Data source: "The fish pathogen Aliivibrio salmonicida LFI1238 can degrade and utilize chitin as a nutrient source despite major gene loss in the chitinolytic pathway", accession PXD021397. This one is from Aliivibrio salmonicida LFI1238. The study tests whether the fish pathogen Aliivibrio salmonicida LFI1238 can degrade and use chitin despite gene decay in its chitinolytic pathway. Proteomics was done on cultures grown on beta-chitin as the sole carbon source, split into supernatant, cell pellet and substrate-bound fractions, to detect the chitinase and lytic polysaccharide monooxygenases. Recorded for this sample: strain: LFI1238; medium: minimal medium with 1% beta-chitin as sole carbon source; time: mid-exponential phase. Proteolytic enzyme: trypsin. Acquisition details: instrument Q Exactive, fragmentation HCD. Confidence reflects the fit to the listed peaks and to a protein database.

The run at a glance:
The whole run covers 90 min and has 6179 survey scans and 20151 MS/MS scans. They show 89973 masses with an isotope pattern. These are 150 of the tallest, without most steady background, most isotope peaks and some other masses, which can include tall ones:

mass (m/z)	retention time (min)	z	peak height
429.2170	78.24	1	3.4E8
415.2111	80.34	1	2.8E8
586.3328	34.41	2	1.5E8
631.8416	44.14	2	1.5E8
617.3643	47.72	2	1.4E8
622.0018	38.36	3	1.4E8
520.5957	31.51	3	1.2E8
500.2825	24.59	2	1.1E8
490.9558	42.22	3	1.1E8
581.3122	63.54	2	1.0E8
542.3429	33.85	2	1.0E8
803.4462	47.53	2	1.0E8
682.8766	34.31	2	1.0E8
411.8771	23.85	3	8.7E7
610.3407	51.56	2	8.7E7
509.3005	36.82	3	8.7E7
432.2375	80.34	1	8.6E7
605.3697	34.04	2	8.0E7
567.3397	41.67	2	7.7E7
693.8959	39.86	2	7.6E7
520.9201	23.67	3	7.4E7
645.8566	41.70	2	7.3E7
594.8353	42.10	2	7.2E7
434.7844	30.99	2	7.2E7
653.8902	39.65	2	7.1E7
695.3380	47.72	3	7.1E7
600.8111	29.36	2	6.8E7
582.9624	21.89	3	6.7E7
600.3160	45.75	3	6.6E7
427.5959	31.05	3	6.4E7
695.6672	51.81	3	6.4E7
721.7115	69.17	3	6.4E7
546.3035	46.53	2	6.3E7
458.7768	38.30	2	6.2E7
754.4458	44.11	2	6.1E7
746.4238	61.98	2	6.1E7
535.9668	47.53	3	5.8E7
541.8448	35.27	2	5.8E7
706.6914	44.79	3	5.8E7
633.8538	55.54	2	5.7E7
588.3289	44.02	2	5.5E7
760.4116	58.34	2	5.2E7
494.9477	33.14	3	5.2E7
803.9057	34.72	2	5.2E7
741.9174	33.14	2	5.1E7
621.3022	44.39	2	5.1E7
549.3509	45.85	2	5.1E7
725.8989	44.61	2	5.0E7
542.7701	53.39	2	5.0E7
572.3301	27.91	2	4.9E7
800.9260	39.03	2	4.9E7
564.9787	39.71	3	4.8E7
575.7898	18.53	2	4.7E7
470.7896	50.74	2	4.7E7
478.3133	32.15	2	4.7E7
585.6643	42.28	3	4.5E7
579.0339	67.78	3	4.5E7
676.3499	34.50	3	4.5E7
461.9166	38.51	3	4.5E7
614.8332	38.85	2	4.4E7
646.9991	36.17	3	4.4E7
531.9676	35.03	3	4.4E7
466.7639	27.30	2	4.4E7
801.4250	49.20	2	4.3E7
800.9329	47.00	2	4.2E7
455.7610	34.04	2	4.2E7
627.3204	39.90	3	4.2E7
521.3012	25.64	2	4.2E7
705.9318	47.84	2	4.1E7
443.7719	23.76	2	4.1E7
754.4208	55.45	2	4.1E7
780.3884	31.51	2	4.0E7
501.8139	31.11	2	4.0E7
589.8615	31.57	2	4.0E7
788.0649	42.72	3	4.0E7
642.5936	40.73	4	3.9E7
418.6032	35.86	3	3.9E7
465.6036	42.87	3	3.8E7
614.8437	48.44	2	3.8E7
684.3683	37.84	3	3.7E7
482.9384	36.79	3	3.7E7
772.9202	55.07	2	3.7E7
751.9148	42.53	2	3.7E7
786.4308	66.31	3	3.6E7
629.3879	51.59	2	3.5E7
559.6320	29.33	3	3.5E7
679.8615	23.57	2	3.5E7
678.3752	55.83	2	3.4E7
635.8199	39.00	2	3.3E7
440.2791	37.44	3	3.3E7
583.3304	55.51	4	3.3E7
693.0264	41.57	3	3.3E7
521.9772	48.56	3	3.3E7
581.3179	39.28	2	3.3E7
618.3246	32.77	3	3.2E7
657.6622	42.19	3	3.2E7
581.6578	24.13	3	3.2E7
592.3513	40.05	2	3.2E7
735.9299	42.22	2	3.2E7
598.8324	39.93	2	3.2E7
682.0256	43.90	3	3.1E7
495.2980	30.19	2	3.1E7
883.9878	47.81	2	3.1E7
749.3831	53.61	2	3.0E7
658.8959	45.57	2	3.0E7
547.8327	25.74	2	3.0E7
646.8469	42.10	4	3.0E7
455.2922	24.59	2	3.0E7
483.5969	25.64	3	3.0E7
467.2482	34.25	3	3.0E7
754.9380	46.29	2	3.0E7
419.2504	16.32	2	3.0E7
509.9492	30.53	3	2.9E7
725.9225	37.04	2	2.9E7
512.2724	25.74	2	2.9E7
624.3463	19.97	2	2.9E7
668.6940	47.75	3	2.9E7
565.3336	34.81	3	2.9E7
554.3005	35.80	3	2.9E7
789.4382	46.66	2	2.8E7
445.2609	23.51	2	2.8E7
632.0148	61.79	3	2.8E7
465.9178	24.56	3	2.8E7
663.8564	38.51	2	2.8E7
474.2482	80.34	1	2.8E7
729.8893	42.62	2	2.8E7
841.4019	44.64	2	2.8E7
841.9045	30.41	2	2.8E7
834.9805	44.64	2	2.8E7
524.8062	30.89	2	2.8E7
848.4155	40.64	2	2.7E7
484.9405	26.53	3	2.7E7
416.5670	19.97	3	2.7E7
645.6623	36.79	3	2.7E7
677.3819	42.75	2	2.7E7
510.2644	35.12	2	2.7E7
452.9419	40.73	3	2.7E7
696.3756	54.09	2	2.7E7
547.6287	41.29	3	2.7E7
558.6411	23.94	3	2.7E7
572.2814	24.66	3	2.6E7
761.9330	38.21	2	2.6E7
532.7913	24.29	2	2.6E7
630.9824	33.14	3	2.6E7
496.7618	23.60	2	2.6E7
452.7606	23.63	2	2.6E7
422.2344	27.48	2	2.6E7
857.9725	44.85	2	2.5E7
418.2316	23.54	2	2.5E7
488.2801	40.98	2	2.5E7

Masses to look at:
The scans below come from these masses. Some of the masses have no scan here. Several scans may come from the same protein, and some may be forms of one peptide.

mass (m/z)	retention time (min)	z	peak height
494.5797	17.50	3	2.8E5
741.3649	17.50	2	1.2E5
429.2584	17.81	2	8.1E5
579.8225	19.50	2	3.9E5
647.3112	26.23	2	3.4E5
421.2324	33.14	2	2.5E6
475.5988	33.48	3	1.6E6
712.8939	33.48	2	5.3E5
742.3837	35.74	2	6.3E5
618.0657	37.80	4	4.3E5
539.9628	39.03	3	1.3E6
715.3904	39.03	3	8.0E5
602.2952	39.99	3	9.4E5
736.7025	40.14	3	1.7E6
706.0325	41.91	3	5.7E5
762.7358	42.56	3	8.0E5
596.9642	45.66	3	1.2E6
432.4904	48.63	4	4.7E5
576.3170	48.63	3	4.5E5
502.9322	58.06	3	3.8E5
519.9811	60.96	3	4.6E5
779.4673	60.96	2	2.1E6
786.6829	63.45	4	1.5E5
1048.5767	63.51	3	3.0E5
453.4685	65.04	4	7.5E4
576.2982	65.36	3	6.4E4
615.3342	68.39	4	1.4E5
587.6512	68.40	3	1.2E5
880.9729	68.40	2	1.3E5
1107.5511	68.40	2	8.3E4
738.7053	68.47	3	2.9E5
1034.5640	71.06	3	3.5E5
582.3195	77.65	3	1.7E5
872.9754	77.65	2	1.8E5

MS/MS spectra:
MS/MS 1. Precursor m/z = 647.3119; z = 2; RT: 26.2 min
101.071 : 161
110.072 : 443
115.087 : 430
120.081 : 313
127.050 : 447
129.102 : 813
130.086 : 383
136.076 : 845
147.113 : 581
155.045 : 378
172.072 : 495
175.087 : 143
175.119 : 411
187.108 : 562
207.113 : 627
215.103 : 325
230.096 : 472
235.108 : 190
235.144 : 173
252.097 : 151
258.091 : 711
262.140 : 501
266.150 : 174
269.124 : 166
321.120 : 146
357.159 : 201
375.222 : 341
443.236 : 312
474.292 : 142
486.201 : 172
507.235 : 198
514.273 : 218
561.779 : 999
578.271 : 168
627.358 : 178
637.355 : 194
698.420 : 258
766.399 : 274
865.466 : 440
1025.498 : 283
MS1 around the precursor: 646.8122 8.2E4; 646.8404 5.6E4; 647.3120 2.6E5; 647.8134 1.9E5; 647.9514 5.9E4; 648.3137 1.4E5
Identified fragments: 147.113 y1, 262.140 y2, 375.222 y3, 474.292 y4, 637.355 y5, 766.399 y6, 865.466 y7, 1025.498 y8, 561.779 y9 2+, 172.072 b2, 269.124 b3, 129.102 y1-H2O, 130.086 y1-NH3, 155.045 b2-NH3, 252.097 b3-NH3, 230.096 int. PC(+57.02)-CO, 258.091 int. PC(+57.02), 357.159 int. PC(+57.02)V, 486.201 int. PC(+57.02)VE, 136.076 imm. Y
Candidates, best first: {"GNPC(+57.02)VEYVLDK": "99%"}

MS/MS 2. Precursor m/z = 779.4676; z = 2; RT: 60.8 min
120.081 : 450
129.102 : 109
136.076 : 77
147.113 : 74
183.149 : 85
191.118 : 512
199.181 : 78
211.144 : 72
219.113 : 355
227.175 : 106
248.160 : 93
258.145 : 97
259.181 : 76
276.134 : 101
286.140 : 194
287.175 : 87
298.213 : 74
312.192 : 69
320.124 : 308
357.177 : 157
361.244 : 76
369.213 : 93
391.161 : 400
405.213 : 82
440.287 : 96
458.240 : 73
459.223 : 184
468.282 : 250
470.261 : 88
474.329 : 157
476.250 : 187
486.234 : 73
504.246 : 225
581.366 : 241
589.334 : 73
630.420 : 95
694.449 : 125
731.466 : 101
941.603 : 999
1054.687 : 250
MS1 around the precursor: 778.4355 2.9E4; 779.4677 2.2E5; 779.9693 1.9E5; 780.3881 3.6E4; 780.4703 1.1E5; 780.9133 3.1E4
Identified fragments: 147.113 y1, 248.160 y2, 361.244 y3, 474.329 y4, 630.420 y6, 731.466 y7, 941.603 y9, 1054.687 y10, 219.113 b2, 276.134 b3, 391.161 b4, 504.246 b5, 129.102 y1-H2O, 486.234 b5-H2O, 191.118 a2, 476.250 a5, 183.149 int. LP-CO, 199.181 int. IL-CO, 211.144 int. LP, 227.175 int. IL, 258.145 int. TGV, 286.140 int. GDI, 312.192 int. PLT, 320.124 int. FGD, 369.213 int. PLTG, 468.282 int. PLTGV, 581.366 int. PLTGVI, 120.081 imm. F
Candidates, best first: {"AFGDILPLTGVILTK": "99%"}

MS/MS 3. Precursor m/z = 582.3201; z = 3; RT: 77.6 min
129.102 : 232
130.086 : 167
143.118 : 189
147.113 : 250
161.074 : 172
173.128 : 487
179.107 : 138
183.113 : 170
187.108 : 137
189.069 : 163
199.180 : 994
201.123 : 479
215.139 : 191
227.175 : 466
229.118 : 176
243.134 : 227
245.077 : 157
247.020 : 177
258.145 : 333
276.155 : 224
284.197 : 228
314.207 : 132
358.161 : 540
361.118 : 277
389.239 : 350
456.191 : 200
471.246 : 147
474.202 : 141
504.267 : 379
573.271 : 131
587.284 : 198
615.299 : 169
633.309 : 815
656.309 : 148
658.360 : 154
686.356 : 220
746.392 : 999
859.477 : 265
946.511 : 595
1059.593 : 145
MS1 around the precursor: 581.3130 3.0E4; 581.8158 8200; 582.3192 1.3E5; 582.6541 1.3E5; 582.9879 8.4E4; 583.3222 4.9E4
Identified fragments: 147.113 y1, 276.155 y2, 389.239 y3, 504.267 y4, 633.309 y5, 746.392 y6, 859.477 y7, 946.511 y8, 1059.593 y9, 227.175 b2, 284.197 b3, 587.284 b6, 686.356 b7, 129.102 y1-H2O, 130.086 y1-NH3, 258.145 y2-H2O, 615.299 y5-H2O, 199.180 a2, 658.360 a7, 161.074 int. GM-CO, 173.128 int. LS-CO, 183.113 int. LS-H2O, 189.069 int. GM, 201.123 int. LS, 215.139 int. IE-CO, 229.118 int. DL, 243.134 int. IE, 245.077 int. ED, 314.207 int. LSL, 358.161 int. IED, 361.118 int. GMGD, 471.246 int. LIED
Candidates, best first: {"ILGMGDVLSLIEDLEK": "99%"}

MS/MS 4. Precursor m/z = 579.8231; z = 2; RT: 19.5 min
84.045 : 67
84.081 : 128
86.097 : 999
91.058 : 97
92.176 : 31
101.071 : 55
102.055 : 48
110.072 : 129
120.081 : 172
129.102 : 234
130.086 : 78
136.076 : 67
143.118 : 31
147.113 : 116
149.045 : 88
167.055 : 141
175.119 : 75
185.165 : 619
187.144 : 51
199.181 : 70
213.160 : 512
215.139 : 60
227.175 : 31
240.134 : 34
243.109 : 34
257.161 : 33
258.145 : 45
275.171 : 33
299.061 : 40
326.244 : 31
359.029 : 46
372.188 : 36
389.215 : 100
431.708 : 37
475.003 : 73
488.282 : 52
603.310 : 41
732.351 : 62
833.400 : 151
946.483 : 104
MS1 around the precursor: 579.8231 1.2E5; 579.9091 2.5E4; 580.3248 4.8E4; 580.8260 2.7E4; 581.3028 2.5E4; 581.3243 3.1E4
Identified fragments: 147.113 y1, 275.171 y2, 389.215 y3, 488.282 y4, 603.310 y5, 732.351 y6, 833.400 y7, 946.483 y8, 213.160 b2, 326.244 b3, 129.102 y1-H2O, 130.086 y1-NH3, 257.161 y2-H2O, 258.145 y2-NH3, 372.188 y3-NH3, 185.165 a2, 187.144 int. IT-CO, 199.181 int. LI-CO, 215.139 int. IT, 227.175 int. LI, 243.109 int. NQ, 84.045 imm. E-H2O, 84.081 imm. K-NH3, 86.097 imm. L/I, 101.071 imm. Q, 102.055 imm. E
Candidates, best first: {"VLITEDVNQK": "99%"}

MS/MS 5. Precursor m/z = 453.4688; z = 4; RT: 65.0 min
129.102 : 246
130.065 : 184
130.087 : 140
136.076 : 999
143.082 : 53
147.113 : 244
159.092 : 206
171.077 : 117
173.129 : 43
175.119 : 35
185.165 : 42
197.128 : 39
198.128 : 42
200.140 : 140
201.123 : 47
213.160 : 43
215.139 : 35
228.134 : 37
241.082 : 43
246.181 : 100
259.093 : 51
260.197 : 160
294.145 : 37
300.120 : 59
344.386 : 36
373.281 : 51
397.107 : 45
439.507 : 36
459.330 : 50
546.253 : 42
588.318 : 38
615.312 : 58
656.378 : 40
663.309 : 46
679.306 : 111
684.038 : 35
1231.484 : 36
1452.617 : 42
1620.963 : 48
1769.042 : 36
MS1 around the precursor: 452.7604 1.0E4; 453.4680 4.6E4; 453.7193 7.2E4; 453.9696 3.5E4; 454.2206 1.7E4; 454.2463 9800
Identified fragments: nothing assigned
Candidates, best first: none found

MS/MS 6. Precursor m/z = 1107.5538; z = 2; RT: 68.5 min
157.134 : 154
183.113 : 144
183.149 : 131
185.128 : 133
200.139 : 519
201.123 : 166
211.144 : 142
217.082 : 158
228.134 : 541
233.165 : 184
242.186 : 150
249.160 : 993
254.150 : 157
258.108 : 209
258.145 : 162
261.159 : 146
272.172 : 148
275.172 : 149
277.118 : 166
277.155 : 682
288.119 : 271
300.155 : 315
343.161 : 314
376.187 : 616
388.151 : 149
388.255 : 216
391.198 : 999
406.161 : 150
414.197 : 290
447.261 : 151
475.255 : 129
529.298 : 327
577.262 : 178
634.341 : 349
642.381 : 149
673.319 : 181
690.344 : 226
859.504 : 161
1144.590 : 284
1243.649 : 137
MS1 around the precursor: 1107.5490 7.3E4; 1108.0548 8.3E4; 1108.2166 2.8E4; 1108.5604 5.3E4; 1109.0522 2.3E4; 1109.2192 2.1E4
Identified fragments: 634.341 y6, 277.155 b2, 391.198 b3, 690.344 b6, 201.123 y2-H2O, 673.319 b6-NH3, 249.160 a2, 288.119 int. SEA, 300.155 int. IDA, 343.161 int. NID, 388.151 int. EFE-H2O, 406.161 int. EFE, 414.197 int. NIDA
Candidates, best first: {"YINIDALMQEFELKSEALS": "60%"}

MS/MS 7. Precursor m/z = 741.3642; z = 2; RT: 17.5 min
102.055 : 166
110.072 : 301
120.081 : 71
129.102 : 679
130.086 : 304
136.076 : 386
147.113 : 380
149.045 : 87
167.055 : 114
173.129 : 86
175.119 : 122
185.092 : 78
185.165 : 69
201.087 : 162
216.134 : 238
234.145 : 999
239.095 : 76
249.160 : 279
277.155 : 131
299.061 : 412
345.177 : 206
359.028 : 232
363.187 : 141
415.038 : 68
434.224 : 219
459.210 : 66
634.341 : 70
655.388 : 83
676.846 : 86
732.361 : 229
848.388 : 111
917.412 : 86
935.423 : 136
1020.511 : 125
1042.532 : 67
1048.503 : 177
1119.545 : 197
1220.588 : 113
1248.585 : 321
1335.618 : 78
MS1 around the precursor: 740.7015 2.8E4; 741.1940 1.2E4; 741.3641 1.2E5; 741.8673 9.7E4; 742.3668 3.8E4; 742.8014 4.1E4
Identified fragments: 147.113 y1, 234.145 y2, 363.187 y3, 434.224 y4, 634.341 y6, 676.846 y12 2+, 848.388 b7, 935.423 b8, 1048.503 b9, 1119.545 b10, 1248.585 b11, 1335.618 b12, 129.102 y1-H2O, 130.086 y1-NH3, 216.134 y2-H2O, 345.177 y3-H2O, 917.412 b8-H2O, 459.210 b8-H2O 2+, 102.055 a1, 1020.511 a9, 1220.588 a11, 732.361 p-H2O 2+, 201.087 int. AE, 120.081 imm. F
Candidates, best first: {"ETANRFESIAESK": "98%"}

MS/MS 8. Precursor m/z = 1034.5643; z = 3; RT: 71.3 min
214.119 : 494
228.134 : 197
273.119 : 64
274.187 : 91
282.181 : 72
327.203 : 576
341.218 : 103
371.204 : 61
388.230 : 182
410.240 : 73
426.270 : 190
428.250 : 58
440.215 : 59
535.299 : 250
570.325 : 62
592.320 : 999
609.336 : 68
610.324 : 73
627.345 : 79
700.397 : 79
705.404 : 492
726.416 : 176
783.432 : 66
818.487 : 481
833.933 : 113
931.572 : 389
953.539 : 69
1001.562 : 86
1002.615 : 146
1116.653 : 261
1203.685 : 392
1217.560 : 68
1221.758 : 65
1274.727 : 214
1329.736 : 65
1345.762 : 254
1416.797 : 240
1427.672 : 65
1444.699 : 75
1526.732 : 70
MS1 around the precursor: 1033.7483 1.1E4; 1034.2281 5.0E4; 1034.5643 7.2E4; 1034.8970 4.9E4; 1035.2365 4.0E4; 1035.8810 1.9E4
Identified fragments: nothing assigned
Candidates, best first: no reliable match

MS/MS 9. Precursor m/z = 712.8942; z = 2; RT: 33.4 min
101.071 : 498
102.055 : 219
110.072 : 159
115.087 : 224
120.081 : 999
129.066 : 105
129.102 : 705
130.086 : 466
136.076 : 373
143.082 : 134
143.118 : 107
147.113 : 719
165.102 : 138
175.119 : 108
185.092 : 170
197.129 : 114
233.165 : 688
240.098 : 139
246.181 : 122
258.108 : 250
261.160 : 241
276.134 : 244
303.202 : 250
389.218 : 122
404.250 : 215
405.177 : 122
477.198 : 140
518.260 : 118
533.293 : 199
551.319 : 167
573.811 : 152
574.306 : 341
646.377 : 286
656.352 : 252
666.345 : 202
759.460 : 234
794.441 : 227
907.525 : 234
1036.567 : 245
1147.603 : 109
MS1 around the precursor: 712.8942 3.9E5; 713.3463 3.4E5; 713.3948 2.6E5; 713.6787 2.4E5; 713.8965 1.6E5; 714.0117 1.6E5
Identified fragments: 147.113 y1, 246.181 y2, 303.202 y3, 551.319 y5, 666.345 y6, 794.441 y7, 907.525 y8, 1036.567 y9, 656.352 y11 2+, 261.160 b2, 389.218 b3, 518.260 b4, 129.102 y1-H2O, 130.086 y1-NH3, 1147.603 y10-NH3, 573.811 y10-H2O 2+, 574.306 y10-NH3 2+, 233.165 a2, 240.098 int. QE-H2O, 258.108 int. QE, 276.134 int. FQ, 405.177 int. FQE, 101.071 imm. Q, 102.055 imm. E, 120.081 imm. F
Candidates, best first: {"IFQELKDTFGVK": "99%"}

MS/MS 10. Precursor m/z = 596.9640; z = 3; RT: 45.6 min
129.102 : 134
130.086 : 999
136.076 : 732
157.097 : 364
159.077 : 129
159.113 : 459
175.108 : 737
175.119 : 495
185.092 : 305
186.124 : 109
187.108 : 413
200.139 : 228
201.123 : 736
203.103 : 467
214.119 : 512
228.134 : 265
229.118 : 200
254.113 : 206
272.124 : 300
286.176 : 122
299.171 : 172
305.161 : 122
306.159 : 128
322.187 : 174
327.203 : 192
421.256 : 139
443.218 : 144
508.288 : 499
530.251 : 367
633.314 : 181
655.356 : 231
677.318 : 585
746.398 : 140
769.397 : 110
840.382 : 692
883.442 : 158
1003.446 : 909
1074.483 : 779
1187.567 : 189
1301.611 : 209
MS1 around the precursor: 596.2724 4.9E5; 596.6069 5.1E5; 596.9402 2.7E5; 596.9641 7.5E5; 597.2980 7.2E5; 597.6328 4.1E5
Identified fragments: 175.119 y1, 306.159 y2, 443.218 y3, 530.251 y4, 677.318 y5, 840.382 y6, 1003.446 y7, 1074.483 y8, 1187.567 y9, 1301.611 y10, 203.103 b2, 185.092 b2-H2O, 272.124 b3-H2O, 175.108 a2, 159.113 int. SV-CO, 186.124 int. VN-CO, 187.108 int. SV, 200.139 int. NL-CO, 214.119 int. VN, 228.134 int. NL, 286.176 int. SVV, 299.171 int. NLA, 327.203 int. VNL, 136.076 imm. Y
Candidates, best first: {"TTSVVNLAYYFSHMR": "99%"}
Probable co-eluting peptide: DLQQC(+57.02)MQNNFSVFR/3 at m/z 596.27, with 229.118 b2, 322.187 y2, 421.256 y3, 508.288 y4, 655.356 y5, 769.397 y6, 883.442 y7

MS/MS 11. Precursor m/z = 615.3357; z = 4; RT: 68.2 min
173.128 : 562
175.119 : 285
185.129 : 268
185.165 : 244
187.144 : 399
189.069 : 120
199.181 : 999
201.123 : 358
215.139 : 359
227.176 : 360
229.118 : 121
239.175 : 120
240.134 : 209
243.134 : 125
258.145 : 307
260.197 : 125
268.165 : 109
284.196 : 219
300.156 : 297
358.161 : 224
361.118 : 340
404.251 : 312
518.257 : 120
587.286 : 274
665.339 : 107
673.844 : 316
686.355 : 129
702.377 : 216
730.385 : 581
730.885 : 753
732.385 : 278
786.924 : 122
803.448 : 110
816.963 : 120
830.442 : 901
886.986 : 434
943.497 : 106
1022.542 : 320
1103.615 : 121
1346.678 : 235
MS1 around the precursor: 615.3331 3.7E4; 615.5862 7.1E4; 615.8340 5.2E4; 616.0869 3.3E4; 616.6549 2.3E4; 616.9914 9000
Against scan 3, this peptide measures about 713.38 Da heavier. Recurring here: scan 3's b2, b3, b6 and b7. Moved by the same mass: that scan's y5 to 1346.678 (y11 here).
Identified fragments: 404.251 y3, 732.385 y6, 1346.678 y11, 673.844 y11 2+, 730.385 y12 2+, 786.924 y13 2+, 830.442 y14 2+, 886.986 y15 2+, 1022.542 y18 2+, 227.176 b2, 284.196 b3, 587.286 b6, 686.355 b7, 258.145 y2-H2O, 199.181 a2, 173.128 int. LS-CO, 189.069 int. GM, 201.123 int. LS, 215.139 int. IE-CO, 229.118 int. DL, 243.134 int. IE, 358.161 int. IED, 361.118 int. GMGD, 730.885 y12 2+ iso1
Candidates, best first: {"ILGMGDVLSLIEDLEKNVDKEK": "99%"}

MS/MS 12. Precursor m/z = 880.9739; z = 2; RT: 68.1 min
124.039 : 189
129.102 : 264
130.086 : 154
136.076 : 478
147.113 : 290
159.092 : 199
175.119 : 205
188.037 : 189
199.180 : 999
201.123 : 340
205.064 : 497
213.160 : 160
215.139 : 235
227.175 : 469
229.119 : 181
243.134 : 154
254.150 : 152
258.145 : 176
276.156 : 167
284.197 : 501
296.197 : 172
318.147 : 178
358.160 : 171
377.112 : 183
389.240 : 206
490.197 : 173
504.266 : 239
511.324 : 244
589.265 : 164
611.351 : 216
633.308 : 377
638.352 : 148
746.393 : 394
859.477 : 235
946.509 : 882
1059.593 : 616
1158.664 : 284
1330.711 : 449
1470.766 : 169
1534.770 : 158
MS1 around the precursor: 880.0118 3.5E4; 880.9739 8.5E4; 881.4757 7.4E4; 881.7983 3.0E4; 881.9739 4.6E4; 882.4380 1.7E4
Relative to scan 3, this peptide measures about 15.99 Da heavier. Recurring here: scan 3's y2, y3, y4, y5, y6, y7, y8 and y9.
Identified fragments: 147.113 y1, 276.156 y2, 389.240 y3, 504.266 y4, 633.308 y5, 746.393 y6, 859.477 y7, 946.509 y8, 1059.593 y9, 1158.664 y10, 1330.711 y12, 1534.770 y14, 227.175 b2, 284.197 b3, 129.102 y1-H2O, 130.086 y1-NH3, 258.145 y2-H2O, 1470.766 y14-CH4SO, 638.352 b7-CH4SO, 199.180 a2, 201.123 int. LS, 205.064 int. GM(+15.99), 213.160 int. VL, 215.139 int. IE-CO, 229.119 int. DL, 243.134 int. IE, 318.147 int. LGM(+15.99), 358.160 int. IED, 377.112 int. GM(+15.99)GD
Candidates, best first: {"ILGM(+15.99)GDVLSLIEDLEK": "99%"}

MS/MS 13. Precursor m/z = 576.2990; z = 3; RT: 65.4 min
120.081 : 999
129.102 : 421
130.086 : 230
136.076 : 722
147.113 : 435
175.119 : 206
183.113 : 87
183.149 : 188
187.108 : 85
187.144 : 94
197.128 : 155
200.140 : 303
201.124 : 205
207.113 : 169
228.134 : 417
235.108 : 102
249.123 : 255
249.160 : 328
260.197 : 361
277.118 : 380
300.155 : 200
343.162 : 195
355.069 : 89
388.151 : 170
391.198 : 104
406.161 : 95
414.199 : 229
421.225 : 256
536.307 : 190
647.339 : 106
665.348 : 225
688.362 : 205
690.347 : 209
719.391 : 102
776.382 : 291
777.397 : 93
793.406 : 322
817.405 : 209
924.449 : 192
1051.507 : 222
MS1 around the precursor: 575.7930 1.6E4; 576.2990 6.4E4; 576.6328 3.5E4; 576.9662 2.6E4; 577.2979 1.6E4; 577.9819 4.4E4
Identified fragments: 147.113 y1, 260.197 y2, 536.307 y4, 665.348 y5, 793.406 y6, 924.449 y7, 391.198 b3, 690.347 b6, 129.102 y1-H2O, 130.086 y1-NH3, 647.339 y5-H2O, 776.382 y6-NH3, 249.160 a2, 200.140 int. IN-CO, 228.134 int. IN, 249.123 int. EF-CO, 277.118 int. EF, 300.155 int. IDA, 343.162 int. NID, 388.151 int. EFE-H2O, 406.161 int. EFE, 414.199 int. NIDA, 120.081 imm. F, 136.076 imm. Y
Candidates, best first: {"YINIDALMQEFELK": "99%"}

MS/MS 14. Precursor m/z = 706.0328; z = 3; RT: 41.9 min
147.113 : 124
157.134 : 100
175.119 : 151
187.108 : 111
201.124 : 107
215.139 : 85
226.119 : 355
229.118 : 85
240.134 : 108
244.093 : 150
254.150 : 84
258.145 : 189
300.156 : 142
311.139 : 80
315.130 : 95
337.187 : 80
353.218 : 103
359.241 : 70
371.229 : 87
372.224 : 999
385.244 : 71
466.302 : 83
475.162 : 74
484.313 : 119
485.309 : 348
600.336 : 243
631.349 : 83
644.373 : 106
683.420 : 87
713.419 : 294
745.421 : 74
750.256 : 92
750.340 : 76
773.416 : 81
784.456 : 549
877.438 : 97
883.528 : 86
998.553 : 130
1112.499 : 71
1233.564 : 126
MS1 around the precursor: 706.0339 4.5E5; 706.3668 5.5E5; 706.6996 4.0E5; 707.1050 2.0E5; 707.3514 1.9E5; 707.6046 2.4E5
Identified fragments: 147.113 y1, 372.224 y3, 485.309 y4, 600.336 y5, 713.419 y6, 784.456 y7, 883.528 y8, 998.553 y9, 258.145 b3, 371.229 b4, 484.313 b5, 631.349 b6, 1233.564 b11, 240.134 b3-H2O, 353.218 b4-H2O, 466.302 b5-H2O, 201.124 int. ID-CO, 215.139 int. TL, 226.119 int. PQ, 229.118 int. ID, 244.093 int. QD, 300.156 int. AID, 315.130 int. AQD, 385.244 int. GTLL, 475.162 int. C(+57.02)AQD
Candidates, best first: {"VGTLLM(+15.99)QC(+57.02)AQDVAIDLPQK": "99%"}

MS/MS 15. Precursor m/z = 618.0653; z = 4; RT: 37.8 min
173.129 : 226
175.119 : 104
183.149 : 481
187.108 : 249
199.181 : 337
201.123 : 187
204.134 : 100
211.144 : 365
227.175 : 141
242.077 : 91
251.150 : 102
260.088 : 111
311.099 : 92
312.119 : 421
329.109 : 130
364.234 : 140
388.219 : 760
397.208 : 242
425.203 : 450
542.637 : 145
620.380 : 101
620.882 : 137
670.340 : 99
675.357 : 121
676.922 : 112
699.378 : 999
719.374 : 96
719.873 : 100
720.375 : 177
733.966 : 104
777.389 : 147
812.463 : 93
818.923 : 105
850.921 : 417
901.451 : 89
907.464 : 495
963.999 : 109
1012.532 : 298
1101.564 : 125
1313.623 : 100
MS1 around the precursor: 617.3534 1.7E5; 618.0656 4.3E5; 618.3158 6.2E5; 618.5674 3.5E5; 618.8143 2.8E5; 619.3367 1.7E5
Identified fragments: 204.134 y2, 388.219 y4, 901.451 y8, 1101.564 y10, 670.340 y12 2+, 719.873 y13 2+, 777.389 y14 2+, 850.921 y15 2+, 907.464 y16 2+, 963.999 y17 2+, 1012.532 y18 2+, 675.357 y18 3+, 187.108 b2, 242.077 int. SN(+0.98)G-H2O, 260.088 int. SN(+0.98)G
Candidates, best first: {"VSN(+0.98)GSPIIFDVTHSLQNRDPSGK": "90%"}

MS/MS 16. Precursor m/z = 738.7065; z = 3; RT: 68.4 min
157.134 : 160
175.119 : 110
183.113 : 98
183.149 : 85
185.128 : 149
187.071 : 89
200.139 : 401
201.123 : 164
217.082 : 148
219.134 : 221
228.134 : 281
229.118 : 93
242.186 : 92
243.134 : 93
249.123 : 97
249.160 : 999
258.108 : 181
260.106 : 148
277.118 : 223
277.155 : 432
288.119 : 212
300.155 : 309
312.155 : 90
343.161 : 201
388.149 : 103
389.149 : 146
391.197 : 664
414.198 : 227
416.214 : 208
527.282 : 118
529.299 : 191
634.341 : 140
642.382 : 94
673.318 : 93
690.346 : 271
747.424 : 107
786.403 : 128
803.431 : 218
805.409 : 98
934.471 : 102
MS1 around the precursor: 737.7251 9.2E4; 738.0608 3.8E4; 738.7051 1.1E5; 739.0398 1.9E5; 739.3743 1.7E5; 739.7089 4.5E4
Against scan 13, this peptide measures about 487.22 Da heavier. Shared peaks include scan 13's b3 and b6. Shifted by that mass: scan 13's y1 to 634.341 (y6 here), y2 to 747.424 (y7 here).
Identified fragments: 219.134 y2, 634.341 y6, 747.424 y7, 277.155 b2, 391.197 b3, 690.346 b6, 803.431 b7, 934.471 b8, 201.123 y2-H2O, 673.318 b6-NH3, 786.403 b7-NH3, 249.160 a2, 157.134 int. AL-CO, 185.128 int. AL, 187.071 int. DA, 200.139 int. IN-CO, 217.082 int. SE, 228.134 int. IN, 229.118 int. ID, 242.186 int. LK, 243.134 int. EL, 249.123 int. EF-CO, 258.108 int. QE, 260.106 int. MQ, 277.118 int. EF, 288.119 int. SEA, 300.155 int. IDA, 343.161 int. NID, 389.149 int. MQE, 414.198 int. NIDA, 416.214 int. KSEA
Candidates, best first: {"YINIDALMQEFELKSEALS": "90%"}

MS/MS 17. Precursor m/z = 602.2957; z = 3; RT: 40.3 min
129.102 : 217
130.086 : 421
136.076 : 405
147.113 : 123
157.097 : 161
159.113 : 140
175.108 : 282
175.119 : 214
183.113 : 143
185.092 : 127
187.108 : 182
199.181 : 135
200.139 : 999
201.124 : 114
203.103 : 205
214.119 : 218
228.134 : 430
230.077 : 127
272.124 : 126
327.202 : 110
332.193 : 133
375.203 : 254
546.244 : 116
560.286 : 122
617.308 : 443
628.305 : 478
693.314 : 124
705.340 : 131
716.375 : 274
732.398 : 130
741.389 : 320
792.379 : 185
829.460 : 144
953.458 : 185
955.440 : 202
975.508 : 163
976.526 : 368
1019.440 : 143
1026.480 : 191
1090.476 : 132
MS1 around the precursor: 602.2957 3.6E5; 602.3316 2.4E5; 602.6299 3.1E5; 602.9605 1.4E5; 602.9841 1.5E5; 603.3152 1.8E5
Compared with scan 10, this peptide measures about 16.00 Da heavier. Recurring here: scan 10's b2 and y1. Moved by the same mass: scan 10's y4 to 546.244, y5 to 693.314, y7 to 1019.440, y8 to 1090.476.
Identified fragments: 175.119 y1, 546.244 y4, 693.314 y5, 1019.440 y7, 1090.476 y8, 203.103 b2, 792.379 y6-CH4SO, 955.440 y7-CH4SO, 1026.480 y8-CH4SO, 185.092 b2-H2O, 272.124 b3-H2O, 175.108 a2, 327.202 int. VNL, 136.076 imm. Y
Candidates, best first: {"TTSVVNLAYYFSHM(+15.99)R": "90%"}

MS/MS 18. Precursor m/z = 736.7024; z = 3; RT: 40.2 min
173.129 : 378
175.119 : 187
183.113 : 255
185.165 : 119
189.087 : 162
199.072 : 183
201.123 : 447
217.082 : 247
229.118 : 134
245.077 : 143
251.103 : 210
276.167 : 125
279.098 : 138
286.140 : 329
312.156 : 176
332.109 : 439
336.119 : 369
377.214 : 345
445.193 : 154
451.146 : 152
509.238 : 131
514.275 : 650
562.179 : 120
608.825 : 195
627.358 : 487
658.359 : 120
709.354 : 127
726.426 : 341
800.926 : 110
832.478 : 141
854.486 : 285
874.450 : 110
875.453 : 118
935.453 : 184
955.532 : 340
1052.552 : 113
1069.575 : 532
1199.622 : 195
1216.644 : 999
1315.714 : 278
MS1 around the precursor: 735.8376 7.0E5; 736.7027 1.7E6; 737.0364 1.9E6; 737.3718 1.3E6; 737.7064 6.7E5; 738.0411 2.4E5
Identified fragments: 175.119 y1, 276.167 y2, 377.214 y3, 514.275 y4, 627.358 y5, 726.426 y6, 854.486 y7, 955.532 y8, 1069.575 y9, 1216.644 y10, 608.825 y10 2+, 1315.714 y11, 658.359 y11 2+, 800.926 y14 2+, 201.123 b2, 445.193 b4, 1052.552 y9-NH3, 1199.622 y10-NH3, 183.113 b2-H2O, 312.156 b3-H2O, 173.129 a2, 189.087 int. SE-CO, 199.072 int. SE-H2O, 217.082 int. SE, 229.118 int. DL, 245.077 int. ED, 251.103 int. DY-CO, 279.098 int. DY, 286.140 int. GDL, 332.109 int. SED, 336.119 int. DYG, 451.146 int. DYGD
Candidates, best first: {"LSEDYGDLVFNTQVIHTTR": "99%"}

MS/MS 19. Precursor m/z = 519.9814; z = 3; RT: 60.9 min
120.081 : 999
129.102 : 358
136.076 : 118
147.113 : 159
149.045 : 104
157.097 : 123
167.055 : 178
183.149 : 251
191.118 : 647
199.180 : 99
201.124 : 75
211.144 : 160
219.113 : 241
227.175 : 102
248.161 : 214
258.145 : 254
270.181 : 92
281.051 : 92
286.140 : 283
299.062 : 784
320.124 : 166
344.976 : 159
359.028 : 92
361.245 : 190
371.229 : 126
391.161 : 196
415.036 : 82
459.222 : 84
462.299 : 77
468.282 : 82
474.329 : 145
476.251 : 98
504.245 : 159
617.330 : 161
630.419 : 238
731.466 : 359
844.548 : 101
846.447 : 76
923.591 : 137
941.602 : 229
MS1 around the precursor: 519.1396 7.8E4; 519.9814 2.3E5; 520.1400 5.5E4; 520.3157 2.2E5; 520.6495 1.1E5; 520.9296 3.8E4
The same neutral mass as scan 2, in a different charge state and at about the same time. Recurring here: that scan's b5, y1, y2, y3, y4, y6, y7 and y9.
Identified fragments: 147.113 y1, 248.161 y2, 361.245 y3, 474.329 y4, 630.419 y6, 731.466 y7, 844.548 y8, 941.602 y9, 219.113 b2, 391.161 b4, 504.245 b5, 617.330 b6, 129.102 y1-H2O, 923.591 y9-H2O, 462.299 y9-H2O 2+, 191.118 a2, 476.251 a5, 157.097 int. GV, 183.149 int. LP-CO, 199.180 int. IL-CO, 211.144 int. LP, 227.175 int. IL, 258.145 int. TGV, 270.181 int. GVI, 286.140 int. GDI, 320.124 int. FGD, 371.229 int. LTGV, 468.282 int. PLTGV, 120.081 imm. F
Candidates, best first: {"AFGDILPLTGVILTK": "99%"}

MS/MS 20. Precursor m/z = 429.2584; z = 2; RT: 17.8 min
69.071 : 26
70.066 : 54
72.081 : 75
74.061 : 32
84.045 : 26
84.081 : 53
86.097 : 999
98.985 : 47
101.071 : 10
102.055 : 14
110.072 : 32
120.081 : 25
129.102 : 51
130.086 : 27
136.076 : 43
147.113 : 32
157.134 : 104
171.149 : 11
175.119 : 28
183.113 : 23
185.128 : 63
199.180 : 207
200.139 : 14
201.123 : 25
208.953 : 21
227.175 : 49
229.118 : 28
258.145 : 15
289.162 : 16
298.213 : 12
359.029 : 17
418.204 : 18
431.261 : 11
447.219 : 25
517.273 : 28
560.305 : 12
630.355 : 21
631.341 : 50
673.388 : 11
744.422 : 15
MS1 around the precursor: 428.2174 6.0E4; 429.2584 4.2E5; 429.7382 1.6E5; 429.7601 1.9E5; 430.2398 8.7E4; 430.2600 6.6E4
Identified fragments: 147.113 y1, 447.219 y4, 560.305 y5, 631.341 y6, 744.422 y7, 227.175 b2, 298.213 b3, 129.102 y1-H2O, 130.086 y1-NH3, 258.145 y2-H2O, 199.180 a2, 157.134 int. IA-CO, 185.128 int. IA, 84.045 imm. E-H2O, 84.081 imm. K-NH3, 86.097 imm. L/I, 102.055 imm. E
Candidates, best first: {"IIAIGNEK": "99%"}

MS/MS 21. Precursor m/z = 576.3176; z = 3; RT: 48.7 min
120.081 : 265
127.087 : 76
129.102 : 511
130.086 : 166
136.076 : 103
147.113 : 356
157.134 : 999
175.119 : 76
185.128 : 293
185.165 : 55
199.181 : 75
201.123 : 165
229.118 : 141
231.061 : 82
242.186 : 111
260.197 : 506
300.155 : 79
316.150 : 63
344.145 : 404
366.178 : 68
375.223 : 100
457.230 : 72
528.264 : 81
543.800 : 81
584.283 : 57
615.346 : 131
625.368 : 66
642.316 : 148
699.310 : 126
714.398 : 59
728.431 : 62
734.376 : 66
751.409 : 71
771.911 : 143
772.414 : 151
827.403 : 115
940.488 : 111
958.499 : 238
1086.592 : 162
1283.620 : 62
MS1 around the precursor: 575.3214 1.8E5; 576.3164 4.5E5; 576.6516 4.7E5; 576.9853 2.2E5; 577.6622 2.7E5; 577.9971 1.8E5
Identified fragments: 147.113 y1, 260.197 y2, 375.223 y3, 625.368 y5, 958.499 y8, 1086.592 y9, 543.800 y9 2+, 714.398 y12 2+, 771.911 y13 2+, 185.128 b2, 300.155 b3, 528.264 b5, 734.376 b13 2+, 129.102 y1-H2O, 130.086 y1-NH3, 242.186 y2-H2O, 940.488 y8-H2O, 157.134 a2, 201.123 int. LD-CO, 229.118 int. LD, 231.061 int. DD, 344.145 int. LDD, 366.178 int. HID, 457.230 int. LDDL, 120.081 imm. F, 772.414 y13 2+ iso1
Candidates, best first: {"ALDDLIKGFEHIDIK": "99%"}

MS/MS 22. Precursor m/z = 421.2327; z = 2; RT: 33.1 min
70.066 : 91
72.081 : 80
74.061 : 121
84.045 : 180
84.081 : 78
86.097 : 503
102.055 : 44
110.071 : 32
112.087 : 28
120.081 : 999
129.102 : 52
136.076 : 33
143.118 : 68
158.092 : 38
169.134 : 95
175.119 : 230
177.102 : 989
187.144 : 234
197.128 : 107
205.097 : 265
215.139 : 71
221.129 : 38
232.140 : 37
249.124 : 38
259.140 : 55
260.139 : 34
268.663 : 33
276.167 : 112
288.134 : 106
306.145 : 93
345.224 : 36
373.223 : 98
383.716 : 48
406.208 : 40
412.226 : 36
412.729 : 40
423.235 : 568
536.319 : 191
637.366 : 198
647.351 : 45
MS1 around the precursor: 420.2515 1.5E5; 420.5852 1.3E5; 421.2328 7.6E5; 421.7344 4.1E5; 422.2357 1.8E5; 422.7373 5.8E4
Identified fragments: 175.119 y1, 276.167 y2, 423.235 y3, 536.319 y4, 268.663 y4 2+, 637.366 y5, 205.097 b2, 306.145 b3, 158.092 y1-NH3, 259.140 y2-NH3, 406.208 y3-NH3, 383.716 y6-H2O 2+, 288.134 b3-H2O, 177.102 a2, 412.226 p-H2O 2+, 187.144 int. TL-CO, 197.128 int. TL-H2O, 215.139 int. TL, 221.129 int. FT-CO, 249.124 int. FT, 74.061 imm. T, 86.097 imm. L/I, 112.087 imm. R-NH3, 120.081 imm. F
Candidates, best first: {"GFTLFTR": "99%"}

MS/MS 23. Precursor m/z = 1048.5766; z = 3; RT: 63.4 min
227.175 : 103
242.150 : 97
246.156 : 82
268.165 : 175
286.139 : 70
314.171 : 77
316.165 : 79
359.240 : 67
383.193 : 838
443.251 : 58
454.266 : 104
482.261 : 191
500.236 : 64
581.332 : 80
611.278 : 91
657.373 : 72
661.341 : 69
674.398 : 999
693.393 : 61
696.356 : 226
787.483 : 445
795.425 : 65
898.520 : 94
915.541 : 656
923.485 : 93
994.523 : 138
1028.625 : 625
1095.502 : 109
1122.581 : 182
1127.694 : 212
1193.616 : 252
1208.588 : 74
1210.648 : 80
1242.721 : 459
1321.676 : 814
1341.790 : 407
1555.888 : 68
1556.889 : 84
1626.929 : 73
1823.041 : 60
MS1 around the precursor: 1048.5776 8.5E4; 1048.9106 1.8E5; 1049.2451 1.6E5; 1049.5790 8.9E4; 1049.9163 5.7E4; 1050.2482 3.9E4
Identified fragments: 246.156 y2, 359.240 y3, 674.398 y6, 787.483 y7, 915.541 y8, 1028.625 y9, 1127.694 y10, 1242.721 y11, 1341.790 y12, 1555.888 y14, 1626.929 y15, 1823.041 y17, 227.175 b2, 443.251 b4, 693.393 b6, 923.485 b8, 994.523 b9, 1122.581 b10, 1193.616 b11, 1321.676 b12, 661.341 b12 2+, 657.373 y6-NH3, 898.520 y8-NH3, 242.150 int. IQ, 268.165 int. PVA, 286.139 int. VAD, 314.171 int. DVV, 316.165 int. PAF, 383.193 int. PVAD, 482.261 int. PVADV, 581.332 int. PVADVV, 1556.889 y14 iso1
Candidates, best first: {"IITDIHTEAQAQPVADVVDVIQLPAFLAR": "99%"}

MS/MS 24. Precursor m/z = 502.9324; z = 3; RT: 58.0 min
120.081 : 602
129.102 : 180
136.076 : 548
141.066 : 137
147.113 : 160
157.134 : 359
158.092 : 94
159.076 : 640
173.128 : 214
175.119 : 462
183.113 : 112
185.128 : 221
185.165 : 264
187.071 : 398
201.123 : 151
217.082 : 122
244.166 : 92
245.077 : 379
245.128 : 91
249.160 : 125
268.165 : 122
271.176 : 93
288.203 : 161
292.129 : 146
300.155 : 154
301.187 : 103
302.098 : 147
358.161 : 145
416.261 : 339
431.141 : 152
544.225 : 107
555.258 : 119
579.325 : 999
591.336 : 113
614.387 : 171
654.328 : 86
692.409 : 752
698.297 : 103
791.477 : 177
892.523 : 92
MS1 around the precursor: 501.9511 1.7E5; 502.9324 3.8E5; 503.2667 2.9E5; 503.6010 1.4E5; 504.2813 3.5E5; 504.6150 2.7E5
Identified fragments: 175.119 y1, 288.203 y2, 416.261 y3, 579.325 y4, 692.409 y5, 791.477 y6, 892.523 y7, 187.071 b2, 302.098 b3, 431.141 b4, 544.225 b5, 158.092 y1-NH3, 271.176 y2-NH3, 698.297 b7-H2O, 159.076 a2, 157.134 int. LA-CO, 173.128 int. TV-CO, 183.113 int. TV-H2O, 185.128 int. LA, 201.123 int. TV, 217.082 int. DE-CO, 245.077 int. DE, 292.129 int. YQ, 358.161 int. DEL, 136.076 imm. Y
Candidates, best first: {"DADELATVLYQLR": "99%"}

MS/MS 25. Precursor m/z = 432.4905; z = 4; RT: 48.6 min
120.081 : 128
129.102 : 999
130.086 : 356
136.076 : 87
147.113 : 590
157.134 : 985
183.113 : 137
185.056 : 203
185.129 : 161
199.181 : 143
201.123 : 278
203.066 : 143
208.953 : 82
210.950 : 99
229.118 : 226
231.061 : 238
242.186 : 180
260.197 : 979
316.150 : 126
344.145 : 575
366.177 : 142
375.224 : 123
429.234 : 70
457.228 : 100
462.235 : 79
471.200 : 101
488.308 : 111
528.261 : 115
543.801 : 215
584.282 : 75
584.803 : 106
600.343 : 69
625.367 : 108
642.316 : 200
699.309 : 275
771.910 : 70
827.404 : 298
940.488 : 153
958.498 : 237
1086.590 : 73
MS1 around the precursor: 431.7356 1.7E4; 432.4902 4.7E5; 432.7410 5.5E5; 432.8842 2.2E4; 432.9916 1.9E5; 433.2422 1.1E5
The same neutral mass as scan 21, in a different charge state and at about the same time. Shared peaks include scan 21's y1, y2, y3, y5, y8, y9, y9 2+ and y13 2+.
Identified fragments: 147.113 y1, 260.197 y2, 375.224 y3, 488.308 y4, 625.367 y5, 958.498 y8, 1086.590 y9, 543.801 y9 2+, 600.343 y10 2+, 771.910 y13 2+, 185.129 b2, 528.261 b5, 129.102 y1-H2O, 130.086 y1-NH3, 242.186 y2-H2O, 940.488 y8-H2O, 157.134 a2, 201.123 int. LD-CO, 203.066 int. DD-CO, 229.118 int. LD, 231.061 int. DD, 344.145 int. LDD, 366.177 int. HID, 457.228 int. LDDL, 462.235 int. KGFE, 471.200 int. GFEH, 120.081 imm. F
Candidates, best first: {"ALDDLIKGFEHIDIK": "99%"}

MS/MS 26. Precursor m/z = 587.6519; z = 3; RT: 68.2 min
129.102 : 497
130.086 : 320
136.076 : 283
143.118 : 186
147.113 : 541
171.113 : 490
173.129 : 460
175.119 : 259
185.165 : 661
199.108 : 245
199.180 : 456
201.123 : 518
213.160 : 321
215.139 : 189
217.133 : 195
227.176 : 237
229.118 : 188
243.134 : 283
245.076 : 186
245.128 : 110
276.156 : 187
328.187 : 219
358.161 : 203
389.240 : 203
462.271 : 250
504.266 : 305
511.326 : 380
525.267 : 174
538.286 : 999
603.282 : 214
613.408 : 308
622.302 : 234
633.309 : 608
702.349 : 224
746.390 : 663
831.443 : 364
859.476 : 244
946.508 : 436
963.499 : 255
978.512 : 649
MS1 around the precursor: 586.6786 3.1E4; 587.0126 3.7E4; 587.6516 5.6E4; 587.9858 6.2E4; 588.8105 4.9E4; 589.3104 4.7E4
Same neutral mass as scan 12, in a different charge state and at about the same time. Recurring here: that scan's y1, y2, y3, y4, y5, y6, y7 and y8.
Identified fragments: 147.113 y1, 276.156 y2, 389.240 y3, 504.266 y4, 633.309 y5, 746.390 y6, 859.476 y7, 946.508 y8, 227.176 b2, 603.282 b6, 702.349 b7, 129.102 y1-H2O, 130.086 y1-NH3, 199.180 a2, 328.187 int. DVL, 358.161 int. IED
Candidates, best first: {"ILGM(+15.99)GDVLSLIEDLEK": "99%"}

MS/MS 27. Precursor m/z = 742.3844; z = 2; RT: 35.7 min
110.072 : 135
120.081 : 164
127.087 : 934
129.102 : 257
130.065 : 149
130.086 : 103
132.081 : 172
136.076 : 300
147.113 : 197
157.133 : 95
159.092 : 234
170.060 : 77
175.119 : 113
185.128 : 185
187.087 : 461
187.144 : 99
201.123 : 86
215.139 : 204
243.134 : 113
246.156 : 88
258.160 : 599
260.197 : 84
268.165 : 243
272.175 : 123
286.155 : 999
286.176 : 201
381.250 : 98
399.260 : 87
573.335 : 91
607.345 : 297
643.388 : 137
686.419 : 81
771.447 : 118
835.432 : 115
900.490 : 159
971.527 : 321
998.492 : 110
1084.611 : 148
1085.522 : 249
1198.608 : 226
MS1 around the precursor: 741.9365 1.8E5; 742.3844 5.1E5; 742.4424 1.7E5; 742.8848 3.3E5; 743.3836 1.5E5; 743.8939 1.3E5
Identified fragments: 147.113 y1, 260.197 y2, 607.345 y5, 835.432 y7, 998.492 y8, 1085.522 y9, 1198.608 y10, 286.155 b2, 129.102 y1-H2O, 130.086 y1-NH3, 258.160 a2, 201.123 int. LS, 136.076 imm. Y, 159.092 imm. W
Candidates, best first: {"VWLSYNNPSYLK": "98%"}
Probable co-eluting peptide: IATLLAEQGIQVAR/2 at m/z 741.94, with 175.119 y1, 185.128 b2, 246.156 y2, 286.176 b3, 399.260 b4, 643.388 y6, 771.447 y7, 900.490 y8, 971.527 y9, 1084.611 y10

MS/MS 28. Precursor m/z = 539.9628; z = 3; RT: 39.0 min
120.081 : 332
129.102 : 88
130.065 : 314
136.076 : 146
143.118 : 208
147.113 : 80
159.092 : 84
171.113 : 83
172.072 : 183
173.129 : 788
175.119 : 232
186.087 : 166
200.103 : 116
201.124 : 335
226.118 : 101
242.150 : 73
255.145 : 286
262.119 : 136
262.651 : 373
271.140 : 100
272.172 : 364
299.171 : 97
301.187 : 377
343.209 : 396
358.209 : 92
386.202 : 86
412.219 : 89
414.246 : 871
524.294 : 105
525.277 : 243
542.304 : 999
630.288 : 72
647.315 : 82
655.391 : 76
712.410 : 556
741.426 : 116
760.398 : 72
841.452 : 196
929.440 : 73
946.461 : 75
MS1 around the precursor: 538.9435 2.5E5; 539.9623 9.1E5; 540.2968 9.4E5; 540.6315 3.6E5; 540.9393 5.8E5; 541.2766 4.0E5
Identified fragments: nothing assigned
Candidates, best first: unidentified

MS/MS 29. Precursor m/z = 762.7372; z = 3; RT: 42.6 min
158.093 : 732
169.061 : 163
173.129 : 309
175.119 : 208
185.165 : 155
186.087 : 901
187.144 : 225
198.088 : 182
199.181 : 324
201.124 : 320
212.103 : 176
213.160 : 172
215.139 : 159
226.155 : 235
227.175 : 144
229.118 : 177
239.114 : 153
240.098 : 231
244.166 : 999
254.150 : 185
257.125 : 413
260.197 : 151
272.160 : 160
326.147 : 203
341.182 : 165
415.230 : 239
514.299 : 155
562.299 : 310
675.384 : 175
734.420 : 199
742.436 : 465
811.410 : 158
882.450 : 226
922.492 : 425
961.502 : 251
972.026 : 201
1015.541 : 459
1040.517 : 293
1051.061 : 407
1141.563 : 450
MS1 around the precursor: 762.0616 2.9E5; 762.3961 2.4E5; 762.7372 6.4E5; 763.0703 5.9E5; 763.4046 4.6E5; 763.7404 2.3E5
Identified fragments: 244.166 y2, 415.230 y4, 562.299 y5, 675.384 y6, 742.436 y13 2+, 922.492 y16 2+, 972.026 y17 2+, 1015.541 y18 2+, 1051.061 y19 2+, 186.087 b2, 257.125 b3, 226.155 y2-H2O, 341.182 y3-NH3, 169.061 b2-NH3, 239.114 b3-H2O, 240.098 b3-NH3, 326.147 b4-H2O, 158.093 a2, 185.165 int. VI-CO, 199.181 int. II-CO, 201.124 int. DL-CO, 212.103 int. NP, 213.160 int. VI, 227.175 int. II, 229.118 int. DL
Candidates, best first: {"NAASVNMDLRPTEVIIFGNPK": "90%"}

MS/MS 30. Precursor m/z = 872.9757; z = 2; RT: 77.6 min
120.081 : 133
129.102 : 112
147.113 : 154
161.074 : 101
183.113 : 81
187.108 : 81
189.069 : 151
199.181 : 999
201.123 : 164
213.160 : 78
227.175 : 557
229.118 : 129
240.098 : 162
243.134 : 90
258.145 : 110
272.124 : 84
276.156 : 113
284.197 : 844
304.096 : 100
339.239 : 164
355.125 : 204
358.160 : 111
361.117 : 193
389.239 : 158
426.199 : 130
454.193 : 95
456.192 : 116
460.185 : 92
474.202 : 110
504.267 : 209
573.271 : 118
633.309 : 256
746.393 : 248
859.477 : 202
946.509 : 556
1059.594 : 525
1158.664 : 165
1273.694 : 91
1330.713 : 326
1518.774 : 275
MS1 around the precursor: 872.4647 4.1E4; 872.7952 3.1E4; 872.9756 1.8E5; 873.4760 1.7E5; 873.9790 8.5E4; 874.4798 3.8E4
Same neutral mass as scan 3, at another charge and at about the same time. Shared peaks include scan 3's y2, y3, y4, y5, y6, y7, y8 and y9.
Identified fragments: 147.113 y1, 276.156 y2, 389.239 y3, 504.267 y4, 633.309 y5, 746.393 y6, 859.477 y7, 946.509 y8, 1059.594 y9, 1158.664 y10, 1273.694 y11, 1330.713 y12, 1518.774 y14, 227.175 b2, 284.197 b3, 129.102 y1-H2O, 258.145 y2-H2O, 199.181 a2, 161.074 int. GM-CO, 183.113 int. LS-H2O, 189.069 int. GM, 201.123 int. LS, 213.160 int. VL, 229.118 int. DL, 243.134 int. IE, 272.124 int. GDV, 304.096 int. MGD, 358.160 int. IED, 361.117 int. GMGD
Candidates, best first: {"ILGMGDVLSLIEDLEK": "99%"}

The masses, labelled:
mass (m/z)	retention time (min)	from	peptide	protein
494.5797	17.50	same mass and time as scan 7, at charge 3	ETANRFESIAESK	Exported protein (B6ERD3)
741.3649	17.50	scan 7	ETANRFESIAESK	Exported protein (B6ERD3)
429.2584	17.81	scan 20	IIAIGNEK	ParA chromosome partitioning protein (B6EP07)
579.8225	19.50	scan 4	VLITEDVNQK	Exported protein (B6ERD3)
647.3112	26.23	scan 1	GNPC(+57.02)VEYVLDK	mpl
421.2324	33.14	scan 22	GFTLFTR	Exported protein (B6ERD3)
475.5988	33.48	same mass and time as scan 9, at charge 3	IFQELKDTFGVK	kdsA
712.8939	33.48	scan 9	IFQELKDTFGVK	kdsA
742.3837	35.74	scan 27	VWLSYNNPSYLK	Exported protein (B6ERD3)
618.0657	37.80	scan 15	VSN(+0.98)GSPIIFDVTHSLQNRDPSGK	kdsA
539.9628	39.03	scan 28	unknown	-
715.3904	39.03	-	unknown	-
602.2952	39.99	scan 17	TTSVVNLAYYFSHM(+15.99)R	ParA chromosome partitioning protein (B6EP07)
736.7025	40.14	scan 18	LSEDYGDLVFNTQVIHTTR	ParA chromosome partitioning protein (B6EP07)
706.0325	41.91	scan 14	VGTLLM(+15.99)QC(+57.02)AQDVAIDLPQK	Exported protein (B6ERD3)
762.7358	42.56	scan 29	NAASVNMDLRPTEVIIFGNPK	Exported protein (B6ERD3)
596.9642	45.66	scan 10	TTSVVNLAYYFSHMR	ParA chromosome partitioning protein (B6EP07)
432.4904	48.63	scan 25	ALDDLIKGFEHIDIK	kdsA
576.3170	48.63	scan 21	ALDDLIKGFEHIDIK	kdsA
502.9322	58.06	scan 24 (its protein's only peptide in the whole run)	DADELATVLYQLR	flhF (rests on one peptide)
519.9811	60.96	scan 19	AFGDILPLTGVILTK	ffh
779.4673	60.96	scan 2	AFGDILPLTGVILTK	ffh
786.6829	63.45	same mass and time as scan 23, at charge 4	IITDIHTEAQAQPVADVVDVIQLPAFLAR	kdsA
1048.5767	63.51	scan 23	IITDIHTEAQAQPVADVVDVIQLPAFLAR	kdsA
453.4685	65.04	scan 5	unknown	-
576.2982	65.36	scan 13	YINIDALMQEFELK	ParA chromosome partitioning protein (B6EP07)
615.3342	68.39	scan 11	ILGMGDVLSLIEDLEKNVDKEK	ffh
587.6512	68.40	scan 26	ILGM(+15.99)GDVLSLIEDLEK	ffh
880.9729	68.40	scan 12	ILGM(+15.99)GDVLSLIEDLEK	ffh
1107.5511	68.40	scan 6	YINIDALMQEFELKSEALS (uncertain)	ParA chromosome partitioning protein (B6EP07), if the peptide is right
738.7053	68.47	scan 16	YINIDALMQEFELKSEALS	ParA chromosome partitioning protein (B6EP07)
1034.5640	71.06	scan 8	unknown	-
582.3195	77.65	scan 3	ILGMGDVLSLIEDLEK	ffh
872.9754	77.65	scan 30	ILGMGDVLSLIEDLEK	ffh

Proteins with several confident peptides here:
- Scans 2, 3, 11, 12, 19, 26 and 30: 3 peptides of Signal recognition particle protein (ffh, B6EGB8). These scans cover residues 235-249 and 294-315 of its 461 residues.
- Scans 4, 7, 14, 22, 27 and 29: 6 peptides of Exported protein (VSAL_II0512, B6ERD3). These scans cover residues 37-56 and 62-123 of its 152 residues.
- Scans 9, 15, 21, 23 and 25: 4 peptides of 2-dehydro-3-deoxyphosphooctonate aldolase (kdsA, B6EHH9). These scans cover residues 81-121, 191-213 and 270-284 of its 284 residues.
- Scans 10, 13, 16, 17, 18 and 20: 5 peptides of ParA chromosome partitioning protein (VSAL_I0058, B6EP07). These scans cover residues 4-11, 17-31, 208-226 and 247-265 of its 265 residues. Scan 6 may belong here too.